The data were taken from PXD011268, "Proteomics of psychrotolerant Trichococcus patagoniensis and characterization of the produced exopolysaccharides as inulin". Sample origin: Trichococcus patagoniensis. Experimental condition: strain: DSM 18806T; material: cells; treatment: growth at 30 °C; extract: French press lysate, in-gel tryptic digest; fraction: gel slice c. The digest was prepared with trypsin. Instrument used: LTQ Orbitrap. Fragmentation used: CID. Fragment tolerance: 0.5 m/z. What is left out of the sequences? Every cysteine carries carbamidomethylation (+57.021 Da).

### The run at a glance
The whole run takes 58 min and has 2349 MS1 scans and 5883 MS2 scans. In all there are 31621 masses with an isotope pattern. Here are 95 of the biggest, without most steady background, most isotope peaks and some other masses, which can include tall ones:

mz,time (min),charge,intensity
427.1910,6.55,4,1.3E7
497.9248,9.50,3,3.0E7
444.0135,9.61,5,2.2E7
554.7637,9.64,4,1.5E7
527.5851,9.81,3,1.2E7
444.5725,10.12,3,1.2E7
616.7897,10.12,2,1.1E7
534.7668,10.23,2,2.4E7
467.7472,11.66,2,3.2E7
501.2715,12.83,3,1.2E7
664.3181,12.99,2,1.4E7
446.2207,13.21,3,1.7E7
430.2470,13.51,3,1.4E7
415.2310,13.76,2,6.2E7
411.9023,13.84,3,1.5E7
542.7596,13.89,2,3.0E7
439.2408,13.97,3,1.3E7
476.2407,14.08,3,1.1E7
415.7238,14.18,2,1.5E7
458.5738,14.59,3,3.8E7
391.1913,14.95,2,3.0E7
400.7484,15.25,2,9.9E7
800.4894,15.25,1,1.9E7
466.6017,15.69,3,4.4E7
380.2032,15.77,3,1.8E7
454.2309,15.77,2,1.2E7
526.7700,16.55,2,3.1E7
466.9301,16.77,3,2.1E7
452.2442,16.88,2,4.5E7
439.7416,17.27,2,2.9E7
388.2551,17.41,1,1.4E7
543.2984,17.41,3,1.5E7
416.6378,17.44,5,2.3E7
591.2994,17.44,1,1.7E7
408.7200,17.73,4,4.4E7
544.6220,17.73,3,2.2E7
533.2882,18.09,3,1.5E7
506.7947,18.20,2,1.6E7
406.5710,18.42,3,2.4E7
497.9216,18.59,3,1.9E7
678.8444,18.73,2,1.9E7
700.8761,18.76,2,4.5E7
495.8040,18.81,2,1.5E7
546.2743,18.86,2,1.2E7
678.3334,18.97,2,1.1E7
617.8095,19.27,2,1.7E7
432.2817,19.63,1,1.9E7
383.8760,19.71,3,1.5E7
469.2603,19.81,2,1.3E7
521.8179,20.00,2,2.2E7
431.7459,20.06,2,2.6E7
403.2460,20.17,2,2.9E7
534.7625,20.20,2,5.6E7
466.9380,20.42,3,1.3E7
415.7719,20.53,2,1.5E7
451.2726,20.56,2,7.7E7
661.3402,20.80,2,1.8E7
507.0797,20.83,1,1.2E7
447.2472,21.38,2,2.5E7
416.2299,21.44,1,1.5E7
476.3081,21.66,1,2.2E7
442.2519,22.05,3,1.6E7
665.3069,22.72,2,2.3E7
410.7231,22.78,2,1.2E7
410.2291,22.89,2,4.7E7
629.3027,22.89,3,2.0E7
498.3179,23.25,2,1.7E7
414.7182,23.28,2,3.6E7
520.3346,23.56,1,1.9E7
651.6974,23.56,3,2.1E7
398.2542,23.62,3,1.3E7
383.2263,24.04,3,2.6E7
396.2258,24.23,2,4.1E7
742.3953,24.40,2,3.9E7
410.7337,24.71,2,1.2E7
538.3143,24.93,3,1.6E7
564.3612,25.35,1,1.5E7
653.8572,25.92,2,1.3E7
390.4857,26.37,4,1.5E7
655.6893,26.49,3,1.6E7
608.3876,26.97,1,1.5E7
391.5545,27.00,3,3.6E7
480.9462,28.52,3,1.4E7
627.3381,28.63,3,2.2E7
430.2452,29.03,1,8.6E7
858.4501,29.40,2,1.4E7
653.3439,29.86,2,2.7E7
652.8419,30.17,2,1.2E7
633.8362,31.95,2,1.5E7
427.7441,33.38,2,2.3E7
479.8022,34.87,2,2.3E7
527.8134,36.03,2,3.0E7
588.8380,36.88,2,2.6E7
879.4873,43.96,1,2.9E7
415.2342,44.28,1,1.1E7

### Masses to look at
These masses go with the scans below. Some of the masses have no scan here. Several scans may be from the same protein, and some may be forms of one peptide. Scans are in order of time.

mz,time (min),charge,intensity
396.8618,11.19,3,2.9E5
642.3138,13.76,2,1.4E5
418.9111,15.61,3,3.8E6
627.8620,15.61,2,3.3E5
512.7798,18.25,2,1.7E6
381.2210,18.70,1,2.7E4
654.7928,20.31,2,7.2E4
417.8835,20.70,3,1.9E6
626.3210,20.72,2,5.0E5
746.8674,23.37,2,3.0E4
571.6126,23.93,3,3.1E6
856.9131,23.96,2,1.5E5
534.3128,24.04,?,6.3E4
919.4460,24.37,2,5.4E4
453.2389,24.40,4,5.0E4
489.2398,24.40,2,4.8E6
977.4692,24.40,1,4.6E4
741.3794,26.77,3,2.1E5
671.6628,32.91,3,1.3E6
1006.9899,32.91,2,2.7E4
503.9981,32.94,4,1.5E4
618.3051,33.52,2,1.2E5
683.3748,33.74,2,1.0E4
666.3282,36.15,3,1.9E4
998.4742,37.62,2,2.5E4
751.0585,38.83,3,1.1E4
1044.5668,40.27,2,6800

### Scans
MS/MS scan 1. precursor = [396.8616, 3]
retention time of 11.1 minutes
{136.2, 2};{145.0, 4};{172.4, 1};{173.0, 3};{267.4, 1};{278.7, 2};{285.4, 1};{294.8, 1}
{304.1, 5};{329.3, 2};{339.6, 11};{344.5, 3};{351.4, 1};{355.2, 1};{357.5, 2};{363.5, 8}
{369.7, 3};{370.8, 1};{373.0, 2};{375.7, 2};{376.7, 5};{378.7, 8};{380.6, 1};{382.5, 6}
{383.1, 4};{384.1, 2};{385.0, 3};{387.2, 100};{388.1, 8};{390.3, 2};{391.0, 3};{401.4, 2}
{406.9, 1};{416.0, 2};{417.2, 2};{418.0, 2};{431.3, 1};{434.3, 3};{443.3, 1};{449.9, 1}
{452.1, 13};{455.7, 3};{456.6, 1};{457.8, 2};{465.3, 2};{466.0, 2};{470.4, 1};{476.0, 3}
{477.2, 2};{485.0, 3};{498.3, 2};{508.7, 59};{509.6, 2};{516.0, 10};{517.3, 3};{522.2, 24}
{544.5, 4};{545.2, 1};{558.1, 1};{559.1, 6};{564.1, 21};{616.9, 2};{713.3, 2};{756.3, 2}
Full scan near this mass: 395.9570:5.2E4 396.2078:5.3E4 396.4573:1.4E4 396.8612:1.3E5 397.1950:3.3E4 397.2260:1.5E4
What each peak is: a2+ at 145.0, b2+ at 173.0, y4++ at 278.7, y2+ at 304.1, y5++ at 329.3, y8+++ at 339.6, y6++ at 378.7, y7++ at 452.1, y8++ at 508.7
Proposed peptides: {"ATIM[Oxidation]VTHDER": "near certain"}

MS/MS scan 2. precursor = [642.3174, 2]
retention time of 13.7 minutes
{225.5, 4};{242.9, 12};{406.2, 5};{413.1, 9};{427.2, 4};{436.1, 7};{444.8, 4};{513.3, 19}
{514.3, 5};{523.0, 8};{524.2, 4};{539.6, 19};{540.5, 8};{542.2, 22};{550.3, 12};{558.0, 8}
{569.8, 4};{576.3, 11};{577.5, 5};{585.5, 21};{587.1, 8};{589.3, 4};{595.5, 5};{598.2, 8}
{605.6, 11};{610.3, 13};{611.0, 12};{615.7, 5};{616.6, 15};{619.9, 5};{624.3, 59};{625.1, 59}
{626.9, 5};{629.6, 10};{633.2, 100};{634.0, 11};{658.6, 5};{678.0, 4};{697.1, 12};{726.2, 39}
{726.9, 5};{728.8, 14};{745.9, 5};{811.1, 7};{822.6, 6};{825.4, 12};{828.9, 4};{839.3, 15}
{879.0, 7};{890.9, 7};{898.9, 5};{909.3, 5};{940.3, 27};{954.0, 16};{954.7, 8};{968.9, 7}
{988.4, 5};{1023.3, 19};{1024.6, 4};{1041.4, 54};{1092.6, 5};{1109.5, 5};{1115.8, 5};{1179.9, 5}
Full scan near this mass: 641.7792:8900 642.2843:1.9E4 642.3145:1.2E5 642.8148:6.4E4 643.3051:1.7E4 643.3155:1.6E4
What each peak is: b2+ at 242.9, y11-H2O++ at 576.3, y11++ at 585.5, y6+ at 625.1, prec-H2O++ at 633.2, y7+ at 726.2, y8+ at 839.3, y9+ at 940.3, y10-H2O+ at 1023.3, y10+ at 1041.4
Proposed peptides: {"NQTTITGYNSGK": "near certain"}

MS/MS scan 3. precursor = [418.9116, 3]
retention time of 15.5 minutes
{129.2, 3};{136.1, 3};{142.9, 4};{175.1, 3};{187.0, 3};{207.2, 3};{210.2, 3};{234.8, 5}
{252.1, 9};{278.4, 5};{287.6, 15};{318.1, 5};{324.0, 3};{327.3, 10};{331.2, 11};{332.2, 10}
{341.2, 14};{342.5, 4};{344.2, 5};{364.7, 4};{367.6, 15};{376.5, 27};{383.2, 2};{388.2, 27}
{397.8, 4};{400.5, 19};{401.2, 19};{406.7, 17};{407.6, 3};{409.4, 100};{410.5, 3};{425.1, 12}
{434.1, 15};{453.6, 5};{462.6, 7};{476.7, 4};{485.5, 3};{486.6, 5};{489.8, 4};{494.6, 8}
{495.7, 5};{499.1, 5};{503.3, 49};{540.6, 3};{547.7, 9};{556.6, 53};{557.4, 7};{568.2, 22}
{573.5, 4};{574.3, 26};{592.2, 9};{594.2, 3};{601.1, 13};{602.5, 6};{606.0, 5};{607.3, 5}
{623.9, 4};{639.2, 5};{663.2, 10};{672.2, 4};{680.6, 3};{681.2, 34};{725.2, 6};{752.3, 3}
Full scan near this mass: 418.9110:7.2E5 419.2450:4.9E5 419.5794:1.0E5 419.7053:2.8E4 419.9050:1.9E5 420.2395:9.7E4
What each peak is: y1+ at 175.1, y5++ at 252.1, y6++ at 287.6, y3+ at 331.2, b7++ or b4-NH3+ at 341.2, y7++ at 344.2, b8++ at 376.5, y4+ at 388.2, y8++ at 401.2, b9++ at 434.1, y5+ at 503.3, y11++ at 556.6, b6+ at 568.2, y6+ at 574.3, y12++ at 592.2, b7+ at 681.2
Proposed peptides: {"AASKPIIADGGVR": "near certain"}

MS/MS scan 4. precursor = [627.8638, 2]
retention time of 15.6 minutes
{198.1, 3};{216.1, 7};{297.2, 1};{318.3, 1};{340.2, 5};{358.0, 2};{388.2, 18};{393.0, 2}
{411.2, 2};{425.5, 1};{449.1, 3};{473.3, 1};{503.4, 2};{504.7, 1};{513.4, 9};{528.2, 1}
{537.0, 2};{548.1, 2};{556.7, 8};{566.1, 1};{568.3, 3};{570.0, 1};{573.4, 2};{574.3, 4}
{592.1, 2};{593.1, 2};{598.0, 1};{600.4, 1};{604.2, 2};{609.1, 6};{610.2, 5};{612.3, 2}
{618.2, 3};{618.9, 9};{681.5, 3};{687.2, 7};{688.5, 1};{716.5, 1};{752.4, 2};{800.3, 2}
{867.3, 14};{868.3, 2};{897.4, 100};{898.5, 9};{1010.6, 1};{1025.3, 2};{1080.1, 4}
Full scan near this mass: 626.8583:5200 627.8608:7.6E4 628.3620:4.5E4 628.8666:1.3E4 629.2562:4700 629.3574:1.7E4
The same neutral mass as scan 3, at another charge and at about the same time. The peaks in common include that scan's b6+, b7+, y4+, y5+, y6+ and y11++.
What each peak is: b4-H2O+ at 340.2, b4+ at 358.0, y4+ at 388.2, y5+ at 503.4, y10++ at 513.4, y11++ at 556.7, b6+ at 568.3, y6+ at 574.3, prec-H2O++ at 618.9, b7+ at 681.5, y7+ at 687.2, y8+ at 800.3, b9+ at 867.3, b9+ isotope at 868.3, y9+ at 897.4, y9+ isotope at 898.5
Proposed peptides: {"AASKPIIADGGVR": "near certain"}

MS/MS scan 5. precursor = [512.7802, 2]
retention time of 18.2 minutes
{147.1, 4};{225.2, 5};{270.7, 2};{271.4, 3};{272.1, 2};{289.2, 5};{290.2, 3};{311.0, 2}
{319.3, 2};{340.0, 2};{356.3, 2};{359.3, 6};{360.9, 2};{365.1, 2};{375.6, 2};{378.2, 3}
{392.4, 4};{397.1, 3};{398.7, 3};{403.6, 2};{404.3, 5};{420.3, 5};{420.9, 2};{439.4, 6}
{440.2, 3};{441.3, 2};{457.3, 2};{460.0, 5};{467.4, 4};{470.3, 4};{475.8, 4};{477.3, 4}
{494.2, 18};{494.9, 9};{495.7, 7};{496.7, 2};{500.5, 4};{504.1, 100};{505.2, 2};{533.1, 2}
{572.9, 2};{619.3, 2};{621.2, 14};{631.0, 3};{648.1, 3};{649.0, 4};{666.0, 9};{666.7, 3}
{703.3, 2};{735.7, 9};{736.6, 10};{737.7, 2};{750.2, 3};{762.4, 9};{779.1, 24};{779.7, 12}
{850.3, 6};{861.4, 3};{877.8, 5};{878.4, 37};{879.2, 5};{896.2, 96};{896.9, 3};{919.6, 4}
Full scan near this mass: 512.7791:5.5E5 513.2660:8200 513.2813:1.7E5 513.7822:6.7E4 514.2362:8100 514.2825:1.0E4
What each peak is: y1+ at 147.1, b2+ at 289.2, y3+ at 359.3, b3+ at 404.3, prec-H2O++ at 504.1, y5+ at 621.2, b5+ at 666.0, y6+ at 736.6, y6+ isotope at 737.7, b6-NH3+ at 762.4, b7-NH3+ at 861.4, b7+ at 878.4, b7+ isotope at 879.2, y7+ at 896.2
Proposed peptides: {"KCDYVLVK": "near certain"}

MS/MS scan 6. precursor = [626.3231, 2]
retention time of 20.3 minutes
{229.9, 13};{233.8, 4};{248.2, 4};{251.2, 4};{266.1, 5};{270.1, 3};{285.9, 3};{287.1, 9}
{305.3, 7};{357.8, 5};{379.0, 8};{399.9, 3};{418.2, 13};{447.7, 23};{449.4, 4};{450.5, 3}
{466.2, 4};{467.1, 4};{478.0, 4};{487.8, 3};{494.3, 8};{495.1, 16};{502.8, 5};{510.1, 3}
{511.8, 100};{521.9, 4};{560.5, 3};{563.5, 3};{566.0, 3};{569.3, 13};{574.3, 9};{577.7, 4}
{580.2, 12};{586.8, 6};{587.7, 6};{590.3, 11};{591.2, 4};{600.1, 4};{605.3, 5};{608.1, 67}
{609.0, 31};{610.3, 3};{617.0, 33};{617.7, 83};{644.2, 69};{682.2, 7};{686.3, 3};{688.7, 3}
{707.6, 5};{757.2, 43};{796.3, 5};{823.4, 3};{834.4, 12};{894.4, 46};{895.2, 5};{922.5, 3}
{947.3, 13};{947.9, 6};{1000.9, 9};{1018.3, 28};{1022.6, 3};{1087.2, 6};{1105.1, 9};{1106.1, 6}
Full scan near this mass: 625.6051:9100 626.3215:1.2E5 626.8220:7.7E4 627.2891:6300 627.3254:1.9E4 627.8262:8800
What each peak is: b2+ at 229.9, y2+ at 233.8, b3-NH3+ at 270.1, b3+ or y3-H2O+ at 287.1, y7++ at 379.0, y4+ at 418.2, y8++ at 447.7, a5+ at 467.1, b5-NH3+ at 478.0, b5+ at 495.1, y10++ at 511.8, y11++ at 569.3, a6+ at 580.2, b6-H2O+ at 590.3, b6+ at 608.1, b6+ isotope at 609.0, prec-H2O++ at 617.0, y6+ at 644.2, y7+ at 757.2, b8+ at 834.4, y8+ at 894.4, b9+ at 947.3, b10+ at 1018.3
Proposed peptides: {"NDGAHLPELASK": "near certain"}

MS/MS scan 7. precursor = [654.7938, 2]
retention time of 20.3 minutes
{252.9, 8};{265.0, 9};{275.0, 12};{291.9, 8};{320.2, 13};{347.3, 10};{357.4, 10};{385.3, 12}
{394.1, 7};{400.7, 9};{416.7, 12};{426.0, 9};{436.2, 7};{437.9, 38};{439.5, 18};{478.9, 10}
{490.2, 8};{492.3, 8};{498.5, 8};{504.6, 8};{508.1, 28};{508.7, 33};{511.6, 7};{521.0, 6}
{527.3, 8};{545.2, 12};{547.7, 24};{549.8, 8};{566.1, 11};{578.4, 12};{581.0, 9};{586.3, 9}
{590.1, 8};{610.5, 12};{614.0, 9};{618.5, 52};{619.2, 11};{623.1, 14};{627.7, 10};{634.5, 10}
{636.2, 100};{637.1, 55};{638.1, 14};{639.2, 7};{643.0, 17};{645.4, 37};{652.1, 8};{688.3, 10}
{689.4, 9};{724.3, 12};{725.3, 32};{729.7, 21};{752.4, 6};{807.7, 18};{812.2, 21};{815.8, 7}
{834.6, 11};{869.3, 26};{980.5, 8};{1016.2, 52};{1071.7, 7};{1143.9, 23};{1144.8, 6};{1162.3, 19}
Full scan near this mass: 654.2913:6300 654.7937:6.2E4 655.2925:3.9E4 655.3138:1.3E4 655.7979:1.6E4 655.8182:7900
What each peak is: a2+ at 265.0, y2+ at 275.0, y3+ at 437.9, b4-H2O+ at 478.9, y9++ at 508.7, b5-H2O+ at 566.1, y10++ at 590.1, prec-H2O++ at 645.4, b7-H2O+ at 724.3, y6+ at 725.3, y7+ at 812.2, y8+ at 869.3, y9+ at 1016.2, b10+ at 1162.3
Proposed peptides: {"EYFGSASEYQK": "near certain"}

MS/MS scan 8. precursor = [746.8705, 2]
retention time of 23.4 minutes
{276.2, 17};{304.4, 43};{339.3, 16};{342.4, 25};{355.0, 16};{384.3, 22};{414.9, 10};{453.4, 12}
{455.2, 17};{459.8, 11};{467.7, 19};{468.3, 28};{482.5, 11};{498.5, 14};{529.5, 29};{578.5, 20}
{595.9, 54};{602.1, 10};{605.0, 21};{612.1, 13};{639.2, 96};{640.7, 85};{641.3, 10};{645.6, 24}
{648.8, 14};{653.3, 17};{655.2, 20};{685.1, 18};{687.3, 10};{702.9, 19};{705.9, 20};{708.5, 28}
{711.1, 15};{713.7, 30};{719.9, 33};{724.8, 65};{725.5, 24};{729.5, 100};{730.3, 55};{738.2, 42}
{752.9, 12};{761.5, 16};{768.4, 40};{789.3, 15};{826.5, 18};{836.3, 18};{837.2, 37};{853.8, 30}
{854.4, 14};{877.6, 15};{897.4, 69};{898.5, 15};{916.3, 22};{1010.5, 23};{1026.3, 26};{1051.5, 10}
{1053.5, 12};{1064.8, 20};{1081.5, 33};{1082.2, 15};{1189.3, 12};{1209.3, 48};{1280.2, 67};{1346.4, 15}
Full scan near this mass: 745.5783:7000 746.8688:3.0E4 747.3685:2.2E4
What each peak is: y2+ at 304.4, a4+ at 384.3, a5+ at 455.2, b6-H2O+ at 578.5, y5+ at 639.2, y11++ at 640.7, b7+ at 725.5, prec-H2O++ at 738.2, y6+ at 768.4, b8+ at 854.4, y7+ at 897.4, y7+ isotope at 898.5, y8+ at 1010.5, y9+ at 1081.5, y10+ at 1209.3
Proposed peptides: {"IVAQAIEEGDYER": "near certain"}

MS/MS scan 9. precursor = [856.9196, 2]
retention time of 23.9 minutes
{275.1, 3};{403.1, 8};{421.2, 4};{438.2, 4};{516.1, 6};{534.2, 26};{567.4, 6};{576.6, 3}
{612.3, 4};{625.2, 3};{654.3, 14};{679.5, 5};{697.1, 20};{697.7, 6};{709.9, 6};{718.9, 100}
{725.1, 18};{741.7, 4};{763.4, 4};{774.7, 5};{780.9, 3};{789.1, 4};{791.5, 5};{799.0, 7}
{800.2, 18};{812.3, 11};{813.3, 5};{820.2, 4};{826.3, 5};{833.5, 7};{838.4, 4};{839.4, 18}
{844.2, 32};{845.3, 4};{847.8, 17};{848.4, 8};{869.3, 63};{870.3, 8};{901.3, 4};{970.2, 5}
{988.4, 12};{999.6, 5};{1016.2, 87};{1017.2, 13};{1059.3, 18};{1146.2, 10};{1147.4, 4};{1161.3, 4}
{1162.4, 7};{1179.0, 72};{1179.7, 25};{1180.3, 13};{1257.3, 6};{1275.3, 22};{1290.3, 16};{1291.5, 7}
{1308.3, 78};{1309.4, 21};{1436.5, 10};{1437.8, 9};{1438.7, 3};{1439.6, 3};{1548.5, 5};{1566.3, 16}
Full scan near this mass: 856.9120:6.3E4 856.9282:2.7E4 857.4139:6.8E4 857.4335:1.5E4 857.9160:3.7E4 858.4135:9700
Compared with scan 7, this peptide measures about 404.25 Da heavier. Recurring here: scan 7's y2+, y3+, y6+, y7+, y8+ and y9+. Shifted by that mass: scan 7's b10+ to 1566.3 (b13+ here).
What each peak is: y2+ at 275.1, y3+ at 438.2, b4-H2O+ at 516.1, b4+ at 534.2, y5+ at 654.3, b5+ at 697.1, y12++ at 718.9, y6+ at 725.1, y13++ at 800.2, y7+ at 812.3, y7+ isotope at 813.3, b6-H2O+ at 826.3, b6+ at 844.2, b6+ isotope at 845.3, prec-H2O++ at 847.8, y8+ at 869.3, y8+ isotope at 870.3, b7+ at 901.3, b8-H2O+ at 970.2, b8+ at 988.4, y9+ at 1016.2, y9+ isotope at 1017.2, b9+ at 1059.3, b10+ at 1146.2, b10+ isotope at 1147.4, y10-H2O+ at 1161.3, y10-NH3+ at 1162.4, y10+ at 1179.0, b11-H2O+ at 1257.3, b11+ at 1275.3, y11-H2O+ at 1290.3, y11+ at 1308.3, y11+ isotope at 1309.4, y12+ at 1436.5, b13-H2O+ at 1548.5, b13+ at 1566.3
Proposed peptides: {"LYKEYFGSASEYQK": "near certain"}

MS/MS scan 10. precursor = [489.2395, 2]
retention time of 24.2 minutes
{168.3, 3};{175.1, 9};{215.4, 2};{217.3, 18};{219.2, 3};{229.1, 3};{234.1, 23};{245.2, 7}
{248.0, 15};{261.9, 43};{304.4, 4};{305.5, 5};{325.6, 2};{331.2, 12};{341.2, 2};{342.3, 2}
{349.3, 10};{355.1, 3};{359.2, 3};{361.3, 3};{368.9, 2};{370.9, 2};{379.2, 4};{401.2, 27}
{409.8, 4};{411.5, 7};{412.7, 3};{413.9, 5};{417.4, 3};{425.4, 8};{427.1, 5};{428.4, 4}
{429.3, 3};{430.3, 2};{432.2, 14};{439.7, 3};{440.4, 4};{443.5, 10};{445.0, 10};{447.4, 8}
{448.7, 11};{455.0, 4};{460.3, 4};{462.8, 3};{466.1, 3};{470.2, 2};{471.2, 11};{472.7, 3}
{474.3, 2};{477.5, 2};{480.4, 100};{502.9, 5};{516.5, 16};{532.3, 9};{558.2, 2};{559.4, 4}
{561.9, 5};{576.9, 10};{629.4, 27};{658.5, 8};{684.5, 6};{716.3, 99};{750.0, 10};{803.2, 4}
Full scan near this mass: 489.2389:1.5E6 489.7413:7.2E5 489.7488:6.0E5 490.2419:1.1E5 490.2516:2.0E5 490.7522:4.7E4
What each peak is: y1+ at 175.1, a2+ at 234.1, b2-NH3+ at 245.2, b2+ at 261.9, b3-H2O+ at 331.2, b3+ at 349.3, y3+ at 401.2, y7++ at 432.2, prec-H2O++ at 480.4, y4+ at 516.5, y5+ at 629.4, y6+ at 716.3, b7+ at 803.2
Proposed peptides: {"NFSIDPER": "near certain"}

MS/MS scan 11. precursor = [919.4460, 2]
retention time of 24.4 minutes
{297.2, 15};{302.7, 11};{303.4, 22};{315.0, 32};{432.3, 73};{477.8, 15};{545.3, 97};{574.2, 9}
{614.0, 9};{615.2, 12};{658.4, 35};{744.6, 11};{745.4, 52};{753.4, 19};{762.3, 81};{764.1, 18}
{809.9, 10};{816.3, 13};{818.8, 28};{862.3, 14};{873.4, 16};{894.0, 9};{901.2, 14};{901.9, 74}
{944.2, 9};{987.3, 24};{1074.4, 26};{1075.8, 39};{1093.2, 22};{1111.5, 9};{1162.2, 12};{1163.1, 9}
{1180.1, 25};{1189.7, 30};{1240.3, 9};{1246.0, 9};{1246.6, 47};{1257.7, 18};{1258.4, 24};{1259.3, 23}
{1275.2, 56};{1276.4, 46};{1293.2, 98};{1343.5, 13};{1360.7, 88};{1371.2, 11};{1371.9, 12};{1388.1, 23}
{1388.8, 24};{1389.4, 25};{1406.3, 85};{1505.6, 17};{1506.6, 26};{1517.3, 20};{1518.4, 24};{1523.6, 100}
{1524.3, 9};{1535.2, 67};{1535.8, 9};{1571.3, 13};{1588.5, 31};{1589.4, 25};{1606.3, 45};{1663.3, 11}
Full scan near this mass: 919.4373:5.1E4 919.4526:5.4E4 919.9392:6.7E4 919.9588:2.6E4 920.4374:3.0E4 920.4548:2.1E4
What each peak is: b3-H2O+ at 297.2, y3+ at 303.4, b3+ at 315.0, y4+ at 432.3, y5+ at 545.3, b5-H2O+ at 574.2, y6+ at 658.4, y7+ at 745.4, y14++ at 762.3, b7+ at 764.1, y15++ at 818.8, y16++ at 862.3, y8+ at 873.4, y9+ at 987.3, y10+ at 1074.4, b10+ at 1093.2, y11+ at 1189.7, y12+ at 1246.6, y13+ at 1360.7, y14-H2O+ at 1505.6, y14-NH3+ at 1506.6, y14+ at 1523.6, b14+ at 1535.8
Proposed peptides: {"NSIYNGDSNQSIIEAGR": "near certain"}

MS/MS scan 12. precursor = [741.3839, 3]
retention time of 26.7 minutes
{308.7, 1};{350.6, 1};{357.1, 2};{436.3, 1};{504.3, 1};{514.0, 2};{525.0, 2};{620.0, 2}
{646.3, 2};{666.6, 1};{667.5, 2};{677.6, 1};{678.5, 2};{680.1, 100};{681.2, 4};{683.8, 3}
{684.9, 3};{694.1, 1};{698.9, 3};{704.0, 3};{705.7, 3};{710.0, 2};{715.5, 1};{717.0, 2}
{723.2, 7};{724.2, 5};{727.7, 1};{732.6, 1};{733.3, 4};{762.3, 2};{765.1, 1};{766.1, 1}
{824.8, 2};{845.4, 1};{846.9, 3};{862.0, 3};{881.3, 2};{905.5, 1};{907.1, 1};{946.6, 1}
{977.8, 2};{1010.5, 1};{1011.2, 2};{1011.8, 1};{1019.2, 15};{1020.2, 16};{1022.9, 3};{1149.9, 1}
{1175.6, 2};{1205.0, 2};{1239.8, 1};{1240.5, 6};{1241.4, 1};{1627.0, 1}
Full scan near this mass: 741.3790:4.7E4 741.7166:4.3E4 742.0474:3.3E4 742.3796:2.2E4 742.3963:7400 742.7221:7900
What each peak is: y18+++ at 680.1, b13++ at 684.9, y18++ at 1019.2
Proposed peptides: {"AIPEYTTIDVAHGHSDQVIR": "likely"}

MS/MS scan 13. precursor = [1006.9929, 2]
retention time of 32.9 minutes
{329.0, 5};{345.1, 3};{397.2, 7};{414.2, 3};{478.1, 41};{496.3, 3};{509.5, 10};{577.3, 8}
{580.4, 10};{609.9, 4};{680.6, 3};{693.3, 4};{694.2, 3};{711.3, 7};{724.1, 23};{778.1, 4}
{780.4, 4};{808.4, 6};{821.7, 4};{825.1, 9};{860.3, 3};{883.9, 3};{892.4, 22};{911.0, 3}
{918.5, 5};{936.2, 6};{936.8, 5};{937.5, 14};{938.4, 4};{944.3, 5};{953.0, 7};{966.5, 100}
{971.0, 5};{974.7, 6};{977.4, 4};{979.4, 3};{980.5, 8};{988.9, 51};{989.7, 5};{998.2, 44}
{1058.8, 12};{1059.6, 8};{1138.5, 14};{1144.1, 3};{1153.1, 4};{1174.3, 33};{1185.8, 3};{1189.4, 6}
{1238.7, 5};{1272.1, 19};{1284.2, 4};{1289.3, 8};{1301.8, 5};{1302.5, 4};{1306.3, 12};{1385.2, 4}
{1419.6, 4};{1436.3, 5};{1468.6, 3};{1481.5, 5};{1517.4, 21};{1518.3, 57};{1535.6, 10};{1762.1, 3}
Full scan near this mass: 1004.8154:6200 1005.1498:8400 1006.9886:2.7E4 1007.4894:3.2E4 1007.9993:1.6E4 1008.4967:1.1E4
What each peak is: y4+ at 478.1, y5+ at 577.3, b7-H2O+ at 693.3, b7+ at 711.3, y6+ at 724.1, y16++ at 892.4, b9-H2O+ at 936.2, b9-NH3+ at 937.5, b9-NH3+ isotope at 938.4, prec-H2O++ at 998.2, y10+ at 1174.3, b12+ at 1289.3, y11+ at 1302.5, b13-NH3+ at 1419.6, y13-H2O+ at 1468.6, b14-H2O+ at 1517.4, b14+ at 1535.6
Proposed peptides: {"QTPAEALKDGYDFVPM[Oxidation]SK": "very likely"}

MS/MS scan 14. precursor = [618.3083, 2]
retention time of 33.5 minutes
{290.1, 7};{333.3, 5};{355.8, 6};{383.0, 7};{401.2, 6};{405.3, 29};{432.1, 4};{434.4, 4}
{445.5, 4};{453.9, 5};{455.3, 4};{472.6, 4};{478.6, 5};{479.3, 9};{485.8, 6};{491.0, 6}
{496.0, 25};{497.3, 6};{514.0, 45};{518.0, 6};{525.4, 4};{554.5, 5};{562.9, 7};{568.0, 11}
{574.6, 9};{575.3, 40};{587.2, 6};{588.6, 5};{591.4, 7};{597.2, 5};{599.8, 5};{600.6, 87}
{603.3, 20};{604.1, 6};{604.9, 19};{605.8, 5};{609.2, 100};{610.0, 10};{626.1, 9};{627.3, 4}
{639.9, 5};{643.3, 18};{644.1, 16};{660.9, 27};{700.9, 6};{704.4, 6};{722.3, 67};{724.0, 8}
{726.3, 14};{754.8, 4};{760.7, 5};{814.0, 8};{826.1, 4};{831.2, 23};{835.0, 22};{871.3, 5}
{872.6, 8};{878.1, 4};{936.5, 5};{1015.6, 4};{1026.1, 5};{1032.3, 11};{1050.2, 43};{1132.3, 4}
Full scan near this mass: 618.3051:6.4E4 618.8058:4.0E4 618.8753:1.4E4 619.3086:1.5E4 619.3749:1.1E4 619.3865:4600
What each peak is: y2+ at 290.1, b4-H2O+ at 383.0, b5-H2O+ at 496.0, b5+ at 514.0, y4+ at 518.0, y5+ at 575.3, prec-H2O++ at 609.2, b6-H2O+ at 643.3, b6+ at 660.9, y6+ at 722.3, b8+ at 831.2, y7+ at 835.0, y9-H2O+ at 1032.3, y9+ at 1050.2
Proposed peptides: {"NANTLFGLDDR": "near certain"}

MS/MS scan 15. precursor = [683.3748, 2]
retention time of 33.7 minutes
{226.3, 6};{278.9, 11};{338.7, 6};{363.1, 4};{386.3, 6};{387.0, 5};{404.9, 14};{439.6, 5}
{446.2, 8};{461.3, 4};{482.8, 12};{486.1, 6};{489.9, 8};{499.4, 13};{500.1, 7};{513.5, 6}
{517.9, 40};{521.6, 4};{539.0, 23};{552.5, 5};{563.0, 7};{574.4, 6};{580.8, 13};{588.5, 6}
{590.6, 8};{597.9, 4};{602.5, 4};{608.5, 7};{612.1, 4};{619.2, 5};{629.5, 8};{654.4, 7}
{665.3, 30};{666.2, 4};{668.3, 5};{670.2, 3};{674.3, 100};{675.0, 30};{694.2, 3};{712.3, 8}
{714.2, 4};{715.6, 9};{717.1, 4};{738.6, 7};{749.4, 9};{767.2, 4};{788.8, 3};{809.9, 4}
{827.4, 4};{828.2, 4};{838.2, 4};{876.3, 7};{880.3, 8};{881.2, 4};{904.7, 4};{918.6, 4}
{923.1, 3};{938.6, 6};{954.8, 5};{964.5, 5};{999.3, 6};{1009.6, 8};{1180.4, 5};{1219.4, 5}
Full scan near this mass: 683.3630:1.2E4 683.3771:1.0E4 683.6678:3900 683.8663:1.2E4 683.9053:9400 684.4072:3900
What each peak is: b5+ at 486.1, y4+ at 539.0, y10++ at 590.6, y5+ at 654.4, prec-H2O++ at 674.3, b7-H2O+ at 694.2, b7+ at 712.3, y6-H2O+ at 749.4, y6+ at 767.2, b8+ at 827.4, y7+ at 880.3, y7+ isotope at 881.2, y8+ at 1009.6
Proposed peptides: {"EGGLELLDKYTK": "very likely"}

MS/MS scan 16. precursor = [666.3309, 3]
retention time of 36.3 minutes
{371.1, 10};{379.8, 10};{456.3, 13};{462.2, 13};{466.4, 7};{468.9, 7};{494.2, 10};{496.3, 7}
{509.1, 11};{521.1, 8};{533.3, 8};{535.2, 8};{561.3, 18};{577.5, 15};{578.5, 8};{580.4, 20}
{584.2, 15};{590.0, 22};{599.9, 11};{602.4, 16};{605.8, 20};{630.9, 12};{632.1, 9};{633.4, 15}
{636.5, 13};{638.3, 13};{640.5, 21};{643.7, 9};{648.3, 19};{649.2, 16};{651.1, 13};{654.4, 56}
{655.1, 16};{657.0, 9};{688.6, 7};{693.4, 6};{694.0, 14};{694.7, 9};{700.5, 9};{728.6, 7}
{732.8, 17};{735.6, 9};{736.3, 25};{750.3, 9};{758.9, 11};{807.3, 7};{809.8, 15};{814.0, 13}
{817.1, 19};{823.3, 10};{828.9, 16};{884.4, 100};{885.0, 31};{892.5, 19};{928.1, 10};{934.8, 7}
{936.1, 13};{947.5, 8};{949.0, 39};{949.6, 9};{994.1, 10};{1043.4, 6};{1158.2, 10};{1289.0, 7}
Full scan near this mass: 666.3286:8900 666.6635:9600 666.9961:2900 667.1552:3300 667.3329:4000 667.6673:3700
Compared with scan 13, the neutral mass is about 16.00 Da lighter. Moved by the same mass, divided by the ion's charge: that scan's y4+ to 462.2, y5+ to 561.3, y16++ to 884.4.
What each peak is: y4+ at 462.2, b9-H2O++ at 468.9, y5+ at 561.3, b12-H2O++ at 636.5, y11++ at 643.7, b7-H2O+ at 693.4, y12++ at 700.5, y13++ at 736.3, b15++ at 817.1, y7+ at 823.3, y16++ at 884.4, y17++ at 934.8, y9+ at 1043.4
Proposed peptides: {"QTPAEALKDGYDFVPMSK": "near certain"}

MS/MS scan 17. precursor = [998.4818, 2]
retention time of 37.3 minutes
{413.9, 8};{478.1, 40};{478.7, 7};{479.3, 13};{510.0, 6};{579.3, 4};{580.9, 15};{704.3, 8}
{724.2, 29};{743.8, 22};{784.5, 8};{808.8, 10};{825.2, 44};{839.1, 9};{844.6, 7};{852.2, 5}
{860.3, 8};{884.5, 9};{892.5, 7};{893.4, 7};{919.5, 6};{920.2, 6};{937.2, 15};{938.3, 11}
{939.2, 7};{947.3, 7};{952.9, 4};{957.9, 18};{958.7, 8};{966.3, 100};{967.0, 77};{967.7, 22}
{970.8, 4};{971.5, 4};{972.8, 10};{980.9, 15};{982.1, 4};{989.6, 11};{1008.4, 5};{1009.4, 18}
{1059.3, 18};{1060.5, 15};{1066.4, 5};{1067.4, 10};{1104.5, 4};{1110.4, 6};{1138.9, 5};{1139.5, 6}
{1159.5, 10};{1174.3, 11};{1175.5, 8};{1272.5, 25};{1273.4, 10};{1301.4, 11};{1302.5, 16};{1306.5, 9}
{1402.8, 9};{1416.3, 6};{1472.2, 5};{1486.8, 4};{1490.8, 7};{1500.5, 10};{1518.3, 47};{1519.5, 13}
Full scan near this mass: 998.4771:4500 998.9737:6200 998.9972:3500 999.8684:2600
Compared with scan 13, the neutral mass is about 17.02 Da lighter. Shared peaks include that scan's y4+, y6+, y10+, y11+ and y16++. Moved by the same mass: that scan's b12+ to 1272.5, b14+ to 1518.3.
What each peak is: y4+ at 478.1, b5+ at 510.0, b6+ at 580.9, y6+ at 724.2, y13++ at 743.8, y7+ at 839.1, y16++ at 892.5, b9-NH3+ at 920.2, b9+ at 937.2, b9+ isotope at 938.3, a10+ at 966.3, prec-H2O++ at 989.6, y9+ at 1059.3, y9+ isotope at 1060.5, b11-H2O+ at 1139.5, y10+ at 1174.3, b12+ at 1272.5, b12+ isotope at 1273.4, y11+ at 1302.5, b14-H2O+ at 1500.5, b14+ at 1518.3, b14+ isotope at 1519.5
Proposed peptides: {"[Gln->pyro-Glu]-QTPAEALKDGYDFVPM[Oxidation]SK": "near certain"}

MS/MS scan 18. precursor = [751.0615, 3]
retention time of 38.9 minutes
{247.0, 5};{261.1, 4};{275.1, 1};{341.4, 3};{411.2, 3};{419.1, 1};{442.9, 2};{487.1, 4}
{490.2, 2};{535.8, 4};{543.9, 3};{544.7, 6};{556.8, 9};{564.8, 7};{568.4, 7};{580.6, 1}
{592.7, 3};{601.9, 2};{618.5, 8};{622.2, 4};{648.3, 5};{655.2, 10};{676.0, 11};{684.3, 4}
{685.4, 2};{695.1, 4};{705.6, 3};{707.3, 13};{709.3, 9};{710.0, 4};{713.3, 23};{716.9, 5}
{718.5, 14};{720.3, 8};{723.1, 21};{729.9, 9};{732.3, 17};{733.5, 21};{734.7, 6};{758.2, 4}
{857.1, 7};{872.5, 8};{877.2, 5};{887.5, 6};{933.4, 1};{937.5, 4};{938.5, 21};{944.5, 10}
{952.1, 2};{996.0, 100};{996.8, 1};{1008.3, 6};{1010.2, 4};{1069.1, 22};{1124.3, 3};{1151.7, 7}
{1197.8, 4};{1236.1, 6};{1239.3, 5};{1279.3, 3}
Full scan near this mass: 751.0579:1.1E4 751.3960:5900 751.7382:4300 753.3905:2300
What each peak is: b2+ at 261.1, y4+ at 490.2, y10++ at 564.8, y15++ at 857.1, y16++ at 938.5, y17++ or b17++ at 996.0
Proposed peptides: {"IFDYEDVQLIPNKSVVESR": "near certain"}

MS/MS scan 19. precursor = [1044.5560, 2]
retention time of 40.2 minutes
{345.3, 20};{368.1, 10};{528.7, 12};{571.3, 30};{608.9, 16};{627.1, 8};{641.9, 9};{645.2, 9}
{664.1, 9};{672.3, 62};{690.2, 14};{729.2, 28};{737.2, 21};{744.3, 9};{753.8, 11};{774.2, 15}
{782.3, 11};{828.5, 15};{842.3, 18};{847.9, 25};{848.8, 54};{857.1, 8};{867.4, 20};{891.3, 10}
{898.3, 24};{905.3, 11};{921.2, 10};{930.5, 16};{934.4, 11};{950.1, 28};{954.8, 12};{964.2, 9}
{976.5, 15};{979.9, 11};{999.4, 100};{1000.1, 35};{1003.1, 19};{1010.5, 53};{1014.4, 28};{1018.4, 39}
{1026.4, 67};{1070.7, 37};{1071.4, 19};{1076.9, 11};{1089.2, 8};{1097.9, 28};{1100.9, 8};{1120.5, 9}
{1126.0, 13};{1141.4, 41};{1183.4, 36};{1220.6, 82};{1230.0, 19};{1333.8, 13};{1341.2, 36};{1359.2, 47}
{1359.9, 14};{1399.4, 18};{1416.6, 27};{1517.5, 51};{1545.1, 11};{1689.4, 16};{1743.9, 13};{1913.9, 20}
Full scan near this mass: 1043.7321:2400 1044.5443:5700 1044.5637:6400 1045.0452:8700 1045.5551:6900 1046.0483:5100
What each peak is: y3+ at 345.3, y5+ at 571.3, b6-H2O+ at 627.1, b6+ at 645.2, y6+ at 672.3, y7+ at 729.2, b7-H2O+ at 774.2, y8+ at 828.5, y17++ at 857.1, b8+ at 905.3, y18++ at 930.5, y19++ at 979.9, y10+ at 999.4, b9+ at 1018.4, y11+ at 1070.7, b10-H2O+ at 1071.4, b10+ at 1089.2, y12+ at 1183.4, b14+ at 1416.6, b15+ at 1517.5, b17+ at 1743.9, b19+ at 1913.9
Proposed peptides: {"EVM[Oxidation]PATFLIAGNVGTPEAVR": "very likely"}

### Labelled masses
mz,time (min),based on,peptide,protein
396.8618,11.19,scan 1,ATIM[Oxidation]VTHDER,Putative hemin import ATP-binding protein HrtA (A0A2T5ILH9)
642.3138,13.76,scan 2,NQTTITGYNSGK,rnhC
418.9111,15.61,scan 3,AASKPIIADGGVR,guaC
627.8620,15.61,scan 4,AASKPIIADGGVR,guaC
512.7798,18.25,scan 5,KCDYVLVK,guaC
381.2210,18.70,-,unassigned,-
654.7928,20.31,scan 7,EYFGSASEYQK,guaC
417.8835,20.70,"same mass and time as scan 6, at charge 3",NDGAHLPELASK,Carbon starvation protein CstA (A0A2T5I9I1)
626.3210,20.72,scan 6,NDGAHLPELASK,Carbon starvation protein CstA (A0A2T5I9I1)
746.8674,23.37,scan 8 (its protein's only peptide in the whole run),IVAQAIEEGDYER,ispE (rests on one peptide)
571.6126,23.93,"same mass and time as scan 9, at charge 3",LYKEYFGSASEYQK,guaC
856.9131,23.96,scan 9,LYKEYFGSASEYQK,guaC
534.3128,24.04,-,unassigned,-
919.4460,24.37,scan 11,NSIYNGDSNQSIIEAGR,guaC
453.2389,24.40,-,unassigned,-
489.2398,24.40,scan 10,NFSIDPER,Carbon starvation protein CstA (A0A2T5I9I1)
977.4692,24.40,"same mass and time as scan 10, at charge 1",NFSIDPER,Carbon starvation protein CstA (A0A2T5I9I1)
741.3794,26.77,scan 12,AIPEYTTIDVAHGHSDQVIR (uncertain),"guaC, if the peptide is right"
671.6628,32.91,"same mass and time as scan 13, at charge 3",QTPAEALKDGYDFVPM[Oxidation]SK,Carbon starvation protein CstA (A0A2T5I9I1)
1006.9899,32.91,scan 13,QTPAEALKDGYDFVPM[Oxidation]SK,Carbon starvation protein CstA (A0A2T5I9I1)
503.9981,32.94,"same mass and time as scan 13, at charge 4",QTPAEALKDGYDFVPM[Oxidation]SK,Carbon starvation protein CstA (A0A2T5I9I1)
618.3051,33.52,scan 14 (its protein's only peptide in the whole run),NANTLFGLDDR,TatD DNase family protein (A0A2T5IPC3) (rests on one peptide)
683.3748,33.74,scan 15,EGGLELLDKYTK,rnhC
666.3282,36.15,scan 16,QTPAEALKDGYDFVPMSK,Carbon starvation protein CstA (A0A2T5I9I1)
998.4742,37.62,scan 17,[Gln->pyro-Glu]-QTPAEALKDGYDFVPM[Oxidation]SK,Carbon starvation protein CstA (A0A2T5I9I1)
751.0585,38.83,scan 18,IFDYEDVQLIPNKSVVESR,guaC
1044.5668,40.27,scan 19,EVM[Oxidation]PATFLIAGNVGTPEAVR,guaC

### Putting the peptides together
- Scans 2 and 15: 2 peptides of Ribonuclease HIII (rnhC, A0A2T5IKL4). These scans cover residues 38-49 and 290-301 of its 316 residues.
- Scans 3, 4, 5, 7, 9, 11, 18 and 19: 7 peptides of GMP reductase (guaC, A0A2T5IK28). These scans cover residues 3-21, 135-154, 198-210, 249-262 and 309-333 of its 343 residues. Scan 12 may belong here too.
- Scans 6, 10, 13, 16 and 17: 3 peptides of Carbon starvation protein CstA (C8U37_12813, A0A2T5I9I1). These scans cover residues 25-50 and 106-117 of its 501 residues.